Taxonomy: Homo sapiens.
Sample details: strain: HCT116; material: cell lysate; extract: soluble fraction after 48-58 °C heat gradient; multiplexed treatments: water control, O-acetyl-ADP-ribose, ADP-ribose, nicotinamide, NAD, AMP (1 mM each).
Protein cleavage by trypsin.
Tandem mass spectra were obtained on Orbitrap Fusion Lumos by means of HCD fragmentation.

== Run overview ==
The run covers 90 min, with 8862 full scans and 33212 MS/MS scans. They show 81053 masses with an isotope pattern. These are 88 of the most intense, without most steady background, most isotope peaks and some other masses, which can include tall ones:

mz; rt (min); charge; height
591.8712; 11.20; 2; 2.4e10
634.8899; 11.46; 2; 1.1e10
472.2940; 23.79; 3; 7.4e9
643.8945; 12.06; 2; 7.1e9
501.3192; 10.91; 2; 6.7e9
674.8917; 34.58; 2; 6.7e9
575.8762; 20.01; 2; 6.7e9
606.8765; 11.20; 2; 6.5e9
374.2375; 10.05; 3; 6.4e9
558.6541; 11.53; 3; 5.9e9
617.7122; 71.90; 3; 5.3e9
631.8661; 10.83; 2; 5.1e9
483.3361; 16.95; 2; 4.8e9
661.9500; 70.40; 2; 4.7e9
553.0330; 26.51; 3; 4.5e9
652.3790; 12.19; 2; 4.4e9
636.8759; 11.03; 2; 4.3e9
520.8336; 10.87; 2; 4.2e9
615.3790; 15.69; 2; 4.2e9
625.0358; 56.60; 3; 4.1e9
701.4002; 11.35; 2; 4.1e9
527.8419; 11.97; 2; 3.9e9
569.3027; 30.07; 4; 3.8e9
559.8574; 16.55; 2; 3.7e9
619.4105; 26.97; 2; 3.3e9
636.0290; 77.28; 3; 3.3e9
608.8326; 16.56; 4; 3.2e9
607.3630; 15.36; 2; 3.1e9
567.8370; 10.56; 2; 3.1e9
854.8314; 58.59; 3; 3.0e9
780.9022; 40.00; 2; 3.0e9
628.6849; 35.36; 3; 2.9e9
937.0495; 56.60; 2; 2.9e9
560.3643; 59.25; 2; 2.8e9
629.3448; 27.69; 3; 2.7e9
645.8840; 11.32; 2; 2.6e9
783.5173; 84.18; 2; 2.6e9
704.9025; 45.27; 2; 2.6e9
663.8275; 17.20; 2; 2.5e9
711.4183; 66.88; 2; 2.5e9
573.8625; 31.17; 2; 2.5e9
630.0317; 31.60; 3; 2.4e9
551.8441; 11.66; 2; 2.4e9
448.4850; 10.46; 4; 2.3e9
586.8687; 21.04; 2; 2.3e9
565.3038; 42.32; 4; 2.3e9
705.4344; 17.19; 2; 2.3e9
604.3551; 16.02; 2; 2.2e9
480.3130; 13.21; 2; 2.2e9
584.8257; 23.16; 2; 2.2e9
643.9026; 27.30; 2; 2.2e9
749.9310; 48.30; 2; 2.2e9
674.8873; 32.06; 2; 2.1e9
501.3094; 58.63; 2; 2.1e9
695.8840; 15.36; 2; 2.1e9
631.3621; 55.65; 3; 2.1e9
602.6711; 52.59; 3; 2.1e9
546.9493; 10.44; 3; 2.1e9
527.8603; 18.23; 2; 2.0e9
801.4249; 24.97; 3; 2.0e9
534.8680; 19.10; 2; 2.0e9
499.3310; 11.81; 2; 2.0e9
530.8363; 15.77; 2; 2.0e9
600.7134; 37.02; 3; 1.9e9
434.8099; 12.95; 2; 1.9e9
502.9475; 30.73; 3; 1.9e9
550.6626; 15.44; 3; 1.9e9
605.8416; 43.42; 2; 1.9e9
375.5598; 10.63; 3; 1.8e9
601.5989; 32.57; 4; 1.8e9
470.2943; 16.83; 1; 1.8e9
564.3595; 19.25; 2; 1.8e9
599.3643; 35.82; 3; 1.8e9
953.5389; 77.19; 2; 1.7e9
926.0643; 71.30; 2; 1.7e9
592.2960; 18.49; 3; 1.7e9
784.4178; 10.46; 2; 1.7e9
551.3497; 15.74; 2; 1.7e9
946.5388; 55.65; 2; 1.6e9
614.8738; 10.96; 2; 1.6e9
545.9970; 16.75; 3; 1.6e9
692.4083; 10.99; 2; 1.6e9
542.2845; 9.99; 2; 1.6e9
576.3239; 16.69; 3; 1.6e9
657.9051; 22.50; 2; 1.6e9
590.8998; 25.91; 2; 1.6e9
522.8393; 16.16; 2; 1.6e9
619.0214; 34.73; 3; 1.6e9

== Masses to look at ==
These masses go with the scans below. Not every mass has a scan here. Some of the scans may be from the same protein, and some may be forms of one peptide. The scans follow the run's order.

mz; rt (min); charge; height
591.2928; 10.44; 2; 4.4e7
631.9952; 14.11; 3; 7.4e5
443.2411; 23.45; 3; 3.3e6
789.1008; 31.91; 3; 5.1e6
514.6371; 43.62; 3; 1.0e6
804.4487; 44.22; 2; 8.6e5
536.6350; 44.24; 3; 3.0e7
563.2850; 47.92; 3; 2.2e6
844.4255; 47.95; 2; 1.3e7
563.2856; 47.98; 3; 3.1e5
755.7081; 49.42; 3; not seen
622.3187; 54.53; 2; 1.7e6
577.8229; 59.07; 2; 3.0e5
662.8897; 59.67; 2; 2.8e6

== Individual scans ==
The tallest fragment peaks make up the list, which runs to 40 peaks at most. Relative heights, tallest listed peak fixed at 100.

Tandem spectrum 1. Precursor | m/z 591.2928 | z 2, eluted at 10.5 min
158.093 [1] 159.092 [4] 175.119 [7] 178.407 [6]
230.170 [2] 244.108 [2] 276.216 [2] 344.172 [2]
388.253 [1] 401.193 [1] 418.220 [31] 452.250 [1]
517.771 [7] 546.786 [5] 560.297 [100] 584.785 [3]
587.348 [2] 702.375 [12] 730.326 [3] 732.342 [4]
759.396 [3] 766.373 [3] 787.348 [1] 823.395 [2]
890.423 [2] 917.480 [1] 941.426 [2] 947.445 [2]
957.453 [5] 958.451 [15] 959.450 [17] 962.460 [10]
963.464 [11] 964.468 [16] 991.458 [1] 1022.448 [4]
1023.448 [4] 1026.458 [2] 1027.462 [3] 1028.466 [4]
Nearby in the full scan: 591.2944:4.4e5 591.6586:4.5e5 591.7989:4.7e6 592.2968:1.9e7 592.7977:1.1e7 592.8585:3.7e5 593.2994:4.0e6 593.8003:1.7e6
Candidates: none found

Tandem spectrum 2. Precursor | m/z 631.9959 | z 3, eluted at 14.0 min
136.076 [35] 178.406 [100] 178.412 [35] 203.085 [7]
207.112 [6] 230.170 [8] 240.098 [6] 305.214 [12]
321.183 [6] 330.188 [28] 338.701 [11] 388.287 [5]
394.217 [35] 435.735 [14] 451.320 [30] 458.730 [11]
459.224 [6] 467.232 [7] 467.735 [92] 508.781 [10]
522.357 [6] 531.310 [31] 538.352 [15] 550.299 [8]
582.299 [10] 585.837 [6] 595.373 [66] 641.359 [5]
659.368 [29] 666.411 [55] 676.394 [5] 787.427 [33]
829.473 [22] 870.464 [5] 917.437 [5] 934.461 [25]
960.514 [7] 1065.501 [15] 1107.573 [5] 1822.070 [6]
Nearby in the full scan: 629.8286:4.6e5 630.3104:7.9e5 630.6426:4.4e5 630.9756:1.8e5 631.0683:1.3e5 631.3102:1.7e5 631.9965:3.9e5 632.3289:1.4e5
Candidates:
  [TMTpro]-PEQQM[Oxidation]MYAGSK[TMTpro]: 99%
Annotation:
136.076 [35](imm(Y)) 178.406 [100](none) 178.412 [35](none) 203.085 [7](none)
207.112 [6](none) 230.170 [8](none) 240.098 [6](none) 305.214 [12](tag ion)
321.183 [6](none) 330.188 [28](none) 338.701 [11](none) 388.287 [5](none)
394.217 [35](none) 435.735 [14](none) 451.320 [30](y1+) 458.730 [11](none)
459.224 [6](none) 467.232 [7](none) 467.735 [92](none) 508.781 [10](none)
522.357 [6](none) 531.310 [31](b2+) 538.352 [15](y2+) 550.299 [8](none)
582.299 [10](none) 585.837 [6](none) 595.373 [66](y3+) 641.359 [5](b3-H2O+)
659.368 [29](b3+) 666.411 [55](y4+) 676.394 [5](none) 787.427 [33](b4+)
829.473 [22](y5+) 870.464 [5](b5-CH4SO+) 917.437 [5](b5-NH3+) 934.461 [25](b5+)
960.514 [7](y6+) 1065.501 [15](b6+) 1107.573 [5](none) 1822.070 [6](none)

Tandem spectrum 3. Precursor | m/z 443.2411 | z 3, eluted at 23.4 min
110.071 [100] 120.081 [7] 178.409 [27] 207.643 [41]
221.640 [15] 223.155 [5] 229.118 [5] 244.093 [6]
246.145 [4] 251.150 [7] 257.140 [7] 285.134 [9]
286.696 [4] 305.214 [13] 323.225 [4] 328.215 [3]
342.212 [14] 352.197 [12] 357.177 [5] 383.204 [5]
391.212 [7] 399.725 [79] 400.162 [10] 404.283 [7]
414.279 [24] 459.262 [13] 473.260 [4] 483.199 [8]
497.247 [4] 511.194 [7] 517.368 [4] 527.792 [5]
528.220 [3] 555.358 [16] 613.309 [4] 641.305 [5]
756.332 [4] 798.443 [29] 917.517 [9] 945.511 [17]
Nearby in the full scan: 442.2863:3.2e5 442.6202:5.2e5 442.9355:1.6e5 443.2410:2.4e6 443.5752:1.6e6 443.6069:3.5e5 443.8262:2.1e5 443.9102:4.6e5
Candidates:
  [TMTpro]-HLQDFHLN: 99%
Annotation:
110.071 [100](imm(H)) 120.081 [7](imm(F)) 178.409 [27](none) 207.643 [41](none)
221.640 [15](b1++) 223.155 [5](int(HL-CO)) 229.118 [5](y2-NH3+) 244.093 [6](int(QD))
246.145 [4](y2+) 251.150 [7](int(HL)) 257.140 [7](int(FH-CO)) 285.134 [9](int(FH))
286.696 [4](none) 305.214 [13](tag ion) 323.225 [4](none) 328.215 [3](none)
342.212 [14](b3++) 352.197 [12](none) 357.177 [5](int(LQD)) 383.204 [5](y3+)
391.212 [7](b4-NH3++) 399.725 [79](b4++) 400.162 [10](int(DFH)) 404.283 [7](none)
414.279 [24](a1+) 459.262 [13](none) 473.260 [4](b5++) 483.199 [8](none)
497.247 [4](none) 511.194 [7](none) 517.368 [4](none) 527.792 [5](none)
528.220 [3](int(QDFH)) 555.358 [16](b2+) 613.309 [4](none) 641.305 [5](none)
756.332 [4](y6-NH3+) 798.443 [29](b4+) 917.517 [9](a5+) 945.511 [17](b5+)

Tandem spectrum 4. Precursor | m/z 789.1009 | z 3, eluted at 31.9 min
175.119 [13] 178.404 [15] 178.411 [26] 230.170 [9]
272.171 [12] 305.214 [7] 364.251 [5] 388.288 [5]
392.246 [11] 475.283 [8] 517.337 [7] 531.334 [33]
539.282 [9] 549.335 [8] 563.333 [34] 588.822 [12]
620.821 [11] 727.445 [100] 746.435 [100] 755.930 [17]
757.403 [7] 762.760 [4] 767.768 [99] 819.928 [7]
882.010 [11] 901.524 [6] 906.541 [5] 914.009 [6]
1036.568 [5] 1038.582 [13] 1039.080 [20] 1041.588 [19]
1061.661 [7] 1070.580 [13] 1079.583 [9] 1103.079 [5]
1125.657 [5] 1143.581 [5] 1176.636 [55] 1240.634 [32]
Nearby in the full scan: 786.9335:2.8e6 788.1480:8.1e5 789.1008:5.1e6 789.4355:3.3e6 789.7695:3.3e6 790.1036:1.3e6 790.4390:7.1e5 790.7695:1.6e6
Candidates:
  [TMTpro]-SM[Oxidation]PGK[TMTpro]PPGM[Oxidation]DPIASALR: 90%
Annotation:
175.119 [13](y1+) 178.404 [15](none) 178.411 [26](none) 230.170 [9](none)
272.171 [12](none) 305.214 [7](tag ion) 364.251 [5](a1+) 388.288 [5](none)
392.246 [11](b1+) 475.283 [8](b2-CH4SO+) 517.337 [7](none) 531.334 [33](none)
539.282 [9](b2+) 549.335 [8](none) 563.333 [34](b5++) 588.822 [12](y12-CH4SO++)
620.821 [11](y12++) 727.445 [100](y7+) 746.435 [100](none) 755.930 [17](none)
757.403 [7](none) 762.760 [4](none) 767.768 [99](precursor-CH4SO+++) 819.928 [7](b10++)
882.010 [11](y15-CH4SO++) 901.524 [6](none) 906.541 [5](none) 914.009 [6](y15++)
1036.568 [5](none) 1038.582 [13](none) 1039.080 [20](none) 1041.588 [19](none)
1061.661 [7](b5-CH4SO+) 1070.580 [13](none) 1079.583 [9](y11-CH4SO+) 1103.079 [5](none)
1125.657 [5](b5+) 1143.581 [5](y11+) 1176.636 [55](y12-CH4SO+) 1240.634 [32](y12+)

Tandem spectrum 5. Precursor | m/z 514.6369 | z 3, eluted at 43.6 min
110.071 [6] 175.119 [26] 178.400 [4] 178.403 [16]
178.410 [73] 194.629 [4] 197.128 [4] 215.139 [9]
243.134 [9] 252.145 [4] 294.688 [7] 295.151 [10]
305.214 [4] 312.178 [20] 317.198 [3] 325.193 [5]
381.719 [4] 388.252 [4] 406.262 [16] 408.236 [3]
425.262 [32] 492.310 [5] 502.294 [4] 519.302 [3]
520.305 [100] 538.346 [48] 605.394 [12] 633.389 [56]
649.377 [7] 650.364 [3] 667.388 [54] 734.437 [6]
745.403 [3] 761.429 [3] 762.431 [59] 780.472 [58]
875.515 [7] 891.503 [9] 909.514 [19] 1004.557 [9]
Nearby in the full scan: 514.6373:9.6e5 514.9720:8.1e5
Candidates:
  [TMTpro]-TNLELELIHR: 99%
Annotation:
110.071 [6](imm(H)) 175.119 [26](y1+) 178.400 [4](none) 178.403 [16](none)
178.410 [73](none) 194.629 [4](none) 197.128 [4](none) 215.139 [9](int(LE-CO))
243.134 [9](int(LE)) 252.145 [4](none) 294.688 [7](none) 295.151 [10](y2-NH3+)
305.214 [4](tag ion) 312.178 [20](y2+) 317.198 [3](none) 325.193 [5](y5-H2O++)
381.719 [4](none) 388.252 [4](none) 406.262 [16](b1+) 408.236 [3](y3-NH3+)
425.262 [32](y3+) 492.310 [5](a2+) 502.294 [4](b2-H2O+) 519.302 [3](none)
520.305 [100](b2+) 538.346 [48](y4+) 605.394 [12](a3+) 633.389 [56](b3+)
649.377 [7](y5-H2O+) 650.364 [3](y5-NH3+) 667.388 [54](y5+) 734.437 [6](a4+)
745.403 [3](b4-NH3+) 761.429 [3](none) 762.431 [59](b4+) 780.472 [58](y6+)
875.515 [7](b5+) 891.503 [9](y7-H2O+) 909.514 [19](y7+) 1004.557 [9](b6+)

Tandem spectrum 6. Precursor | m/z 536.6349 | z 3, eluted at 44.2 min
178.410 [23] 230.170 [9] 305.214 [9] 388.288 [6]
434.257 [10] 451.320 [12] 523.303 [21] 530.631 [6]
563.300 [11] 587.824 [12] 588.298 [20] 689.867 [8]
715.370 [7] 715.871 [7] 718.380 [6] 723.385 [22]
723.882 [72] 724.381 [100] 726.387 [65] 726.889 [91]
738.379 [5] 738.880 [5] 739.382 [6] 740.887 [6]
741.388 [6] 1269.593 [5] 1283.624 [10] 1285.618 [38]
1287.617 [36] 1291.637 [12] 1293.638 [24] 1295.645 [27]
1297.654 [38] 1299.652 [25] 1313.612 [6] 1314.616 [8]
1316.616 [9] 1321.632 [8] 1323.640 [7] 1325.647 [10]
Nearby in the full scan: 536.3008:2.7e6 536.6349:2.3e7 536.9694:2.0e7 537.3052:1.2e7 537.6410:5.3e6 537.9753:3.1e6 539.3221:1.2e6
Candidates:
  [TMTpro]-EESQHEIK[TMTpro]: 90%
Annotation:
178.410 [23](none) 230.170 [9](none) 305.214 [9](tag ion) 388.288 [6](none)
434.257 [10](b1+) 451.320 [12](y1+) 523.303 [21](y6++) 530.631 [6](precursor-H2O+++)
563.300 [11](b2+) 587.824 [12](y7++) 588.298 [20](none) 689.867 [8](none)
715.370 [7](none) 715.871 [7](none) 718.380 [6](none) 723.385 [22](none)
723.882 [72](none) 724.381 [100](none) 726.387 [65](none) 726.889 [91](none)
738.379 [5](none) 738.880 [5](none) 739.382 [6](none) 740.887 [6](none)
741.388 [6](none) 1269.593 [5](none) 1283.624 [10](none) 1285.618 [38](none)
1287.617 [36](none) 1291.637 [12](none) 1293.638 [24](none) 1295.645 [27](none)
1297.654 [38](none) 1299.652 [25](none) 1313.612 [6](none) 1314.616 [8](none)
1316.616 [9](none) 1321.632 [8](none) 1323.640 [7](none) 1325.647 [10](none)

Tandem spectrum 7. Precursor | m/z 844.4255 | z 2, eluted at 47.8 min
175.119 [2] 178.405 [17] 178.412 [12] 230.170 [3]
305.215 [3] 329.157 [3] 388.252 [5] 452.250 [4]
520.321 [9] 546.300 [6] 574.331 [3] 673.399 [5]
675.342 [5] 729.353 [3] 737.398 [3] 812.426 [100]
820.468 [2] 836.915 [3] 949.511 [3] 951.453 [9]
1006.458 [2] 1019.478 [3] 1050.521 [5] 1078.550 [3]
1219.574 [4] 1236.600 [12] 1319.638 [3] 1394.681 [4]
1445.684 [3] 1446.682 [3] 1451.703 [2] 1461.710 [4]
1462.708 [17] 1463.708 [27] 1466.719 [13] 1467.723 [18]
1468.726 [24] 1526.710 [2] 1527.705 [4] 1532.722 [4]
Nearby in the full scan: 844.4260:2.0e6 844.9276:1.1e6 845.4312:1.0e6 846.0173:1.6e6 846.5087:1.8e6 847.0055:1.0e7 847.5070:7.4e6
Candidates:
  [TMTpro]-M[Oxidation]WVFEETVNGR: 90%
Annotation:
175.119 [2](y1+) 178.405 [17](none) 178.412 [12](none) 230.170 [3](none)
305.215 [3](tag ion) 329.157 [3](y3-NH3+) 388.252 [5](none) 452.250 [4](b1+)
520.321 [9](none) 546.300 [6](y5+) 574.331 [3](b2-CH4SO+) 673.399 [5](b3-CH4SO+)
675.342 [5](y6+) 729.353 [3](none) 737.398 [3](b3+) 812.426 [100](precursor-CH4SO++)
820.468 [2](b4-CH4SO+) 836.915 [3](none) 949.511 [3](b5-CH4SO+) 951.453 [9](y8+)
1006.458 [2](none) 1019.478 [3](none) 1050.521 [5](y9+) 1078.550 [3](b6-CH4SO+)
1219.574 [4](y10-NH3+) 1236.600 [12](y10+) 1319.638 [3](none) 1394.681 [4](none)
1445.684 [3](none) 1446.682 [3](none) 1451.703 [2](none) 1461.710 [4](none)
1462.708 [17](none) 1463.708 [27](none) 1466.719 [13](none) 1467.723 [18](none)
1468.726 [24](none) 1526.710 [2](none) 1527.705 [4](none) 1532.722 [4](none)

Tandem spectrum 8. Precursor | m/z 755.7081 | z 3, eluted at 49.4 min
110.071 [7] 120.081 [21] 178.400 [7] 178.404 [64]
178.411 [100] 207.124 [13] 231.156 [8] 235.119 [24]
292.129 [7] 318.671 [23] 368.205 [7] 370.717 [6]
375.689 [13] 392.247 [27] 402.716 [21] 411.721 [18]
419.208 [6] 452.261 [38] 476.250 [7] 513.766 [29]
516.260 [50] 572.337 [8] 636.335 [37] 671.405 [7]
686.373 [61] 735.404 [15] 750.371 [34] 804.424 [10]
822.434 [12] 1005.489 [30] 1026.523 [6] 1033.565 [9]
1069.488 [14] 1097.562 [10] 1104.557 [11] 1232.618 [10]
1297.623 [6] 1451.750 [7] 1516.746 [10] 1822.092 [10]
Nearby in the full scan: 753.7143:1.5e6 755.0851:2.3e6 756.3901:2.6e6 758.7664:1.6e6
Candidates:
  [TMTpro]-SPM[Oxidation]VSFGAVGFDPHPPM[Oxidation]R: 99%
Annotation:
110.071 [7](imm(H)) 120.081 [21](imm(F)) 178.400 [7](none) 178.404 [64](none)
178.411 [100](none) 207.124 [13](none) 231.156 [8](none) 235.119 [24](none)
292.129 [7](int(SFG)) 318.671 [23](none) 368.205 [7](none) 370.717 [6](none)
375.689 [13](y6++) 392.247 [27](b1+) 402.716 [21](none) 411.721 [18](none)
419.208 [6](y3+) 452.261 [38](y4-CH4SO+) 476.250 [7](none) 513.766 [29](none)
516.260 [50](y4+) 572.337 [8](b3-CH4SO+) 636.335 [37](b3+) 671.405 [7](b4-CH4SO+)
686.373 [61](y6-CH4SO+) 735.404 [15](b4+) 750.371 [34](y6+) 804.424 [10](b5-H2O+)
822.434 [12](b5+) 1005.489 [30](y9-CH4SO+) 1026.523 [6](b7+) 1033.565 [9](b8-CH4SO+)
1069.488 [14](y9+) 1097.562 [10](b8+) 1104.557 [11](y10-CH4SO+) 1232.618 [10](y12-CH4SO+)
1297.623 [6](none) 1451.750 [7](b12-CH4SO+) 1516.746 [10](none) 1822.092 [10](none)

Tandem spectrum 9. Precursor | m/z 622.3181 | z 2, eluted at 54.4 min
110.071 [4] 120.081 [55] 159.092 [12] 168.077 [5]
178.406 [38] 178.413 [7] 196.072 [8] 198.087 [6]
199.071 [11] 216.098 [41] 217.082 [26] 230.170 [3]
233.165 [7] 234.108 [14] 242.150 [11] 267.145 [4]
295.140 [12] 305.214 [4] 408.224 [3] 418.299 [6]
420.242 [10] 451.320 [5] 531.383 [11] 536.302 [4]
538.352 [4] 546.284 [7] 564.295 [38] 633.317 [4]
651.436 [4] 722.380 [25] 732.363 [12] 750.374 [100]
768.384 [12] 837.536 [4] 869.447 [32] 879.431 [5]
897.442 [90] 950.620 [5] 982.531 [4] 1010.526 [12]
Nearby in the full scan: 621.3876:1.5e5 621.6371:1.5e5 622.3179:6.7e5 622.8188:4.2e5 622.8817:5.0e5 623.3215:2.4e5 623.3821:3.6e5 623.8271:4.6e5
Candidates:
  [TMTpro]-DGSWFIQS: 98%
Annotation:
110.071 [4](none) 120.081 [55](imm(F)) 159.092 [12](imm(W)) 168.077 [5](none)
178.406 [38](none) 178.413 [7](none) 196.072 [8](none) 198.087 [6](none)
199.071 [11](none) 216.098 [41](y2-H2O+) 217.082 [26](y2-NH3+) 230.170 [3](none)
233.165 [7](none) 234.108 [14](y2+) 242.150 [11](int(IQ)) 267.145 [4](none)
295.140 [12](none) 305.214 [4](tag ion) 408.224 [3](none) 418.299 [6](none)
420.242 [10](b1+) 451.320 [5](none) 531.383 [11](none) 536.302 [4](a3+)
538.352 [4](none) 546.284 [7](b3-H2O+) 564.295 [38](b3+) 633.317 [4](none)
651.436 [4](none) 722.380 [25](a4+) 732.363 [12](b4-H2O+) 750.374 [100](b4+)
768.384 [12](none) 837.536 [4](none) 869.447 [32](a5+) 879.431 [5](b5-H2O+)
897.442 [90](b5+) 950.620 [5](none) 982.531 [4](a6+) 1010.526 [12](b6+)

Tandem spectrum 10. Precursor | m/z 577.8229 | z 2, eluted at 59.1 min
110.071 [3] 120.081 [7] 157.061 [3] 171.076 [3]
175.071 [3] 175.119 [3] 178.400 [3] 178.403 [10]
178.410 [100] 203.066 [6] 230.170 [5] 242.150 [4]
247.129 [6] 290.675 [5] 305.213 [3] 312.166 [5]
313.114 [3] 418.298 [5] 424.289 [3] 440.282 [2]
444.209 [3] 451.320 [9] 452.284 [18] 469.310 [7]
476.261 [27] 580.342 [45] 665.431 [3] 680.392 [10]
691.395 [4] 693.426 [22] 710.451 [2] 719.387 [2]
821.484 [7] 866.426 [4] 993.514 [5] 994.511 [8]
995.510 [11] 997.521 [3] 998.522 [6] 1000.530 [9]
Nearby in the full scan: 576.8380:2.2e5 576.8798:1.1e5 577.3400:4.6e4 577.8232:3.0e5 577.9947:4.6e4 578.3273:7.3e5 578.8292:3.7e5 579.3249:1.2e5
Candidates:
  [TMTpro]-FQLQSDL: 95%
Annotation:
110.071 [3](none) 120.081 [7](imm(F)) 157.061 [3](none) 171.076 [3](none)
175.071 [3](none) 175.119 [3](none) 178.400 [3](none) 178.403 [10](none)
178.410 [100](none) 203.066 [6](none) 230.170 [5](none) 242.150 [4](none)
247.129 [6](y2+) 290.675 [5](none) 305.213 [3](tag ion) 312.166 [5](none)
313.114 [3](none) 418.298 [5](none) 424.289 [3](a1+) 440.282 [2](none)
444.209 [3](y4-H2O+) 451.320 [9](none) 452.284 [18](b1+) 469.310 [7](none)
476.261 [27](none) 580.342 [45](b2+) 665.431 [3](a3+) 680.392 [10](none)
691.395 [4](none) 693.426 [22](b3+) 710.451 [2](none) 719.387 [2](none)
821.484 [7](b4+) 866.426 [4](none) 993.514 [5](none) 994.511 [8](none)
995.510 [11](none) 997.521 [3](none) 998.522 [6](none) 1000.530 [9](none)

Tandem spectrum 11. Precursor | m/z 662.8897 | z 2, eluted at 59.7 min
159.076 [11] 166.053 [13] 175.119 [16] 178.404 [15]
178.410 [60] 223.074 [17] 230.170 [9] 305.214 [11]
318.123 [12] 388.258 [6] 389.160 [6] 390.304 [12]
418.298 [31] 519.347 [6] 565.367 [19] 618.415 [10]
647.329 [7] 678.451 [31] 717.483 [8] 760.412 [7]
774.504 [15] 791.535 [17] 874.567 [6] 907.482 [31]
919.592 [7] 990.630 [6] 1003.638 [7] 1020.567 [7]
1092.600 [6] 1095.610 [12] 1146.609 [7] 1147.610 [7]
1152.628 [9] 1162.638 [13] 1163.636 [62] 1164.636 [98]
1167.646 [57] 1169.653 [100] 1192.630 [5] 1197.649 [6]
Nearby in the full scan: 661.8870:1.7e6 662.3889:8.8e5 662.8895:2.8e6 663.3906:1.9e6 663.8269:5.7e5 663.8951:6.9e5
Candidates:
  [TMTpro]-IFIIQAC[Carbamidomethyl]R: 80%
  [TMTpro]-LFIIQAC[Carbamidomethyl]R: 15%
The I/L forms fit the peaks equally well.
Annotation (first sequence):
159.076 [11](none) 166.053 [13](none) 175.119 [16](y1+) 178.404 [15](none)
178.410 [60](none) 223.074 [17](none) 230.170 [9](none) 305.214 [11](tag ion)
318.123 [12](y2-NH3+) 388.258 [6](none) 389.160 [6](y3-NH3+) 390.304 [12](a1+)
418.298 [31](b1+) 519.347 [6](none) 565.367 [19](b2+) 618.415 [10](none)
647.329 [7](y5+) 678.451 [31](b3+) 717.483 [8](none) 760.412 [7](y6+)
774.504 [15](none) 791.535 [17](b4+) 874.567 [6](none) 907.482 [31](y7+)
919.592 [7](b5+) 990.630 [6](b6+) 1003.638 [7](none) 1020.567 [7](none)
1092.600 [6](none) 1095.610 [12](none) 1146.609 [7](none) 1147.610 [7](none)
1152.628 [9](none) 1162.638 [13](none) 1163.636 [62](none) 1164.636 [98](none)
1167.646 [57](none) 1169.653 [100](none) 1192.630 [5](none) 1197.649 [6](none)

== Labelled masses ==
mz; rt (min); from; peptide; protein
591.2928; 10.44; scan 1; unassigned; -
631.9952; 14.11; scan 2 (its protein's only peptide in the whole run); [TMTpro]-PEQQM[Oxidation]MYAGSK[TMTpro]; GMFB (or a close relative) (rests on one peptide)
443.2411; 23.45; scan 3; [TMTpro]-HLQDFHLN; GALM
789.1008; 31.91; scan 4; [TMTpro]-SM[Oxidation]PGK[TMTpro]PPGM[Oxidation]DPIASALR; TLE3 (or a close relative)
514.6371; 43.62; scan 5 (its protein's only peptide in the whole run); [TMTpro]-TNLELELIHR; UBR3 (rests on one peptide)
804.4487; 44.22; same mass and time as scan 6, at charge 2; [TMTpro]-EESQHEIK[TMTpro]; PPFIA4
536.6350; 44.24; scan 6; [TMTpro]-EESQHEIK[TMTpro]; PPFIA4
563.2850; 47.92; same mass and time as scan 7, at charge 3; [TMTpro]-M[Oxidation]WVFEETVNGR; GPD1L
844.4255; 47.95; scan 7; [TMTpro]-M[Oxidation]WVFEETVNGR; GPD1L
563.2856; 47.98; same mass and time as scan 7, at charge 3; [TMTpro]-M[Oxidation]WVFEETVNGR; GPD1L
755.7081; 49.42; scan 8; [TMTpro]-SPM[Oxidation]VSFGAVGFDPHPPM[Oxidation]R; TLE3 (or a close relative)
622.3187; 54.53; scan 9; [TMTpro]-DGSWFIQS; CASP3
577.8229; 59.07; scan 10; [TMTpro]-FQLQSDL; GALM
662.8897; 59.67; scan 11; [TMTpro]-IFIIQAC[Carbamidomethyl]R (I or L uncertain); CASP3 (or a close relative)

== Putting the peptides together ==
- Scans 3 and 10: 2 peptides of Galactose mutarotase (GALM, Q96C23). These scans cover residues 22-28 and 233-240 of its 342 residues.
- Scans 4 and 8: 2 peptides of Isoform 7 of Transducin-like enhancer protein 3 (TLE3, Q04726-7). These scans cover residues 332-348 and 403-420 of its 762 residues. Each could also come from a close relative.
- Scans 9 and 11: 2 peptides of Caspase-3 (CASP3, P42574). These scans cover residues 157-164 and 211-218 of its 277 residues. 1 of the peptides could also come from a close relative.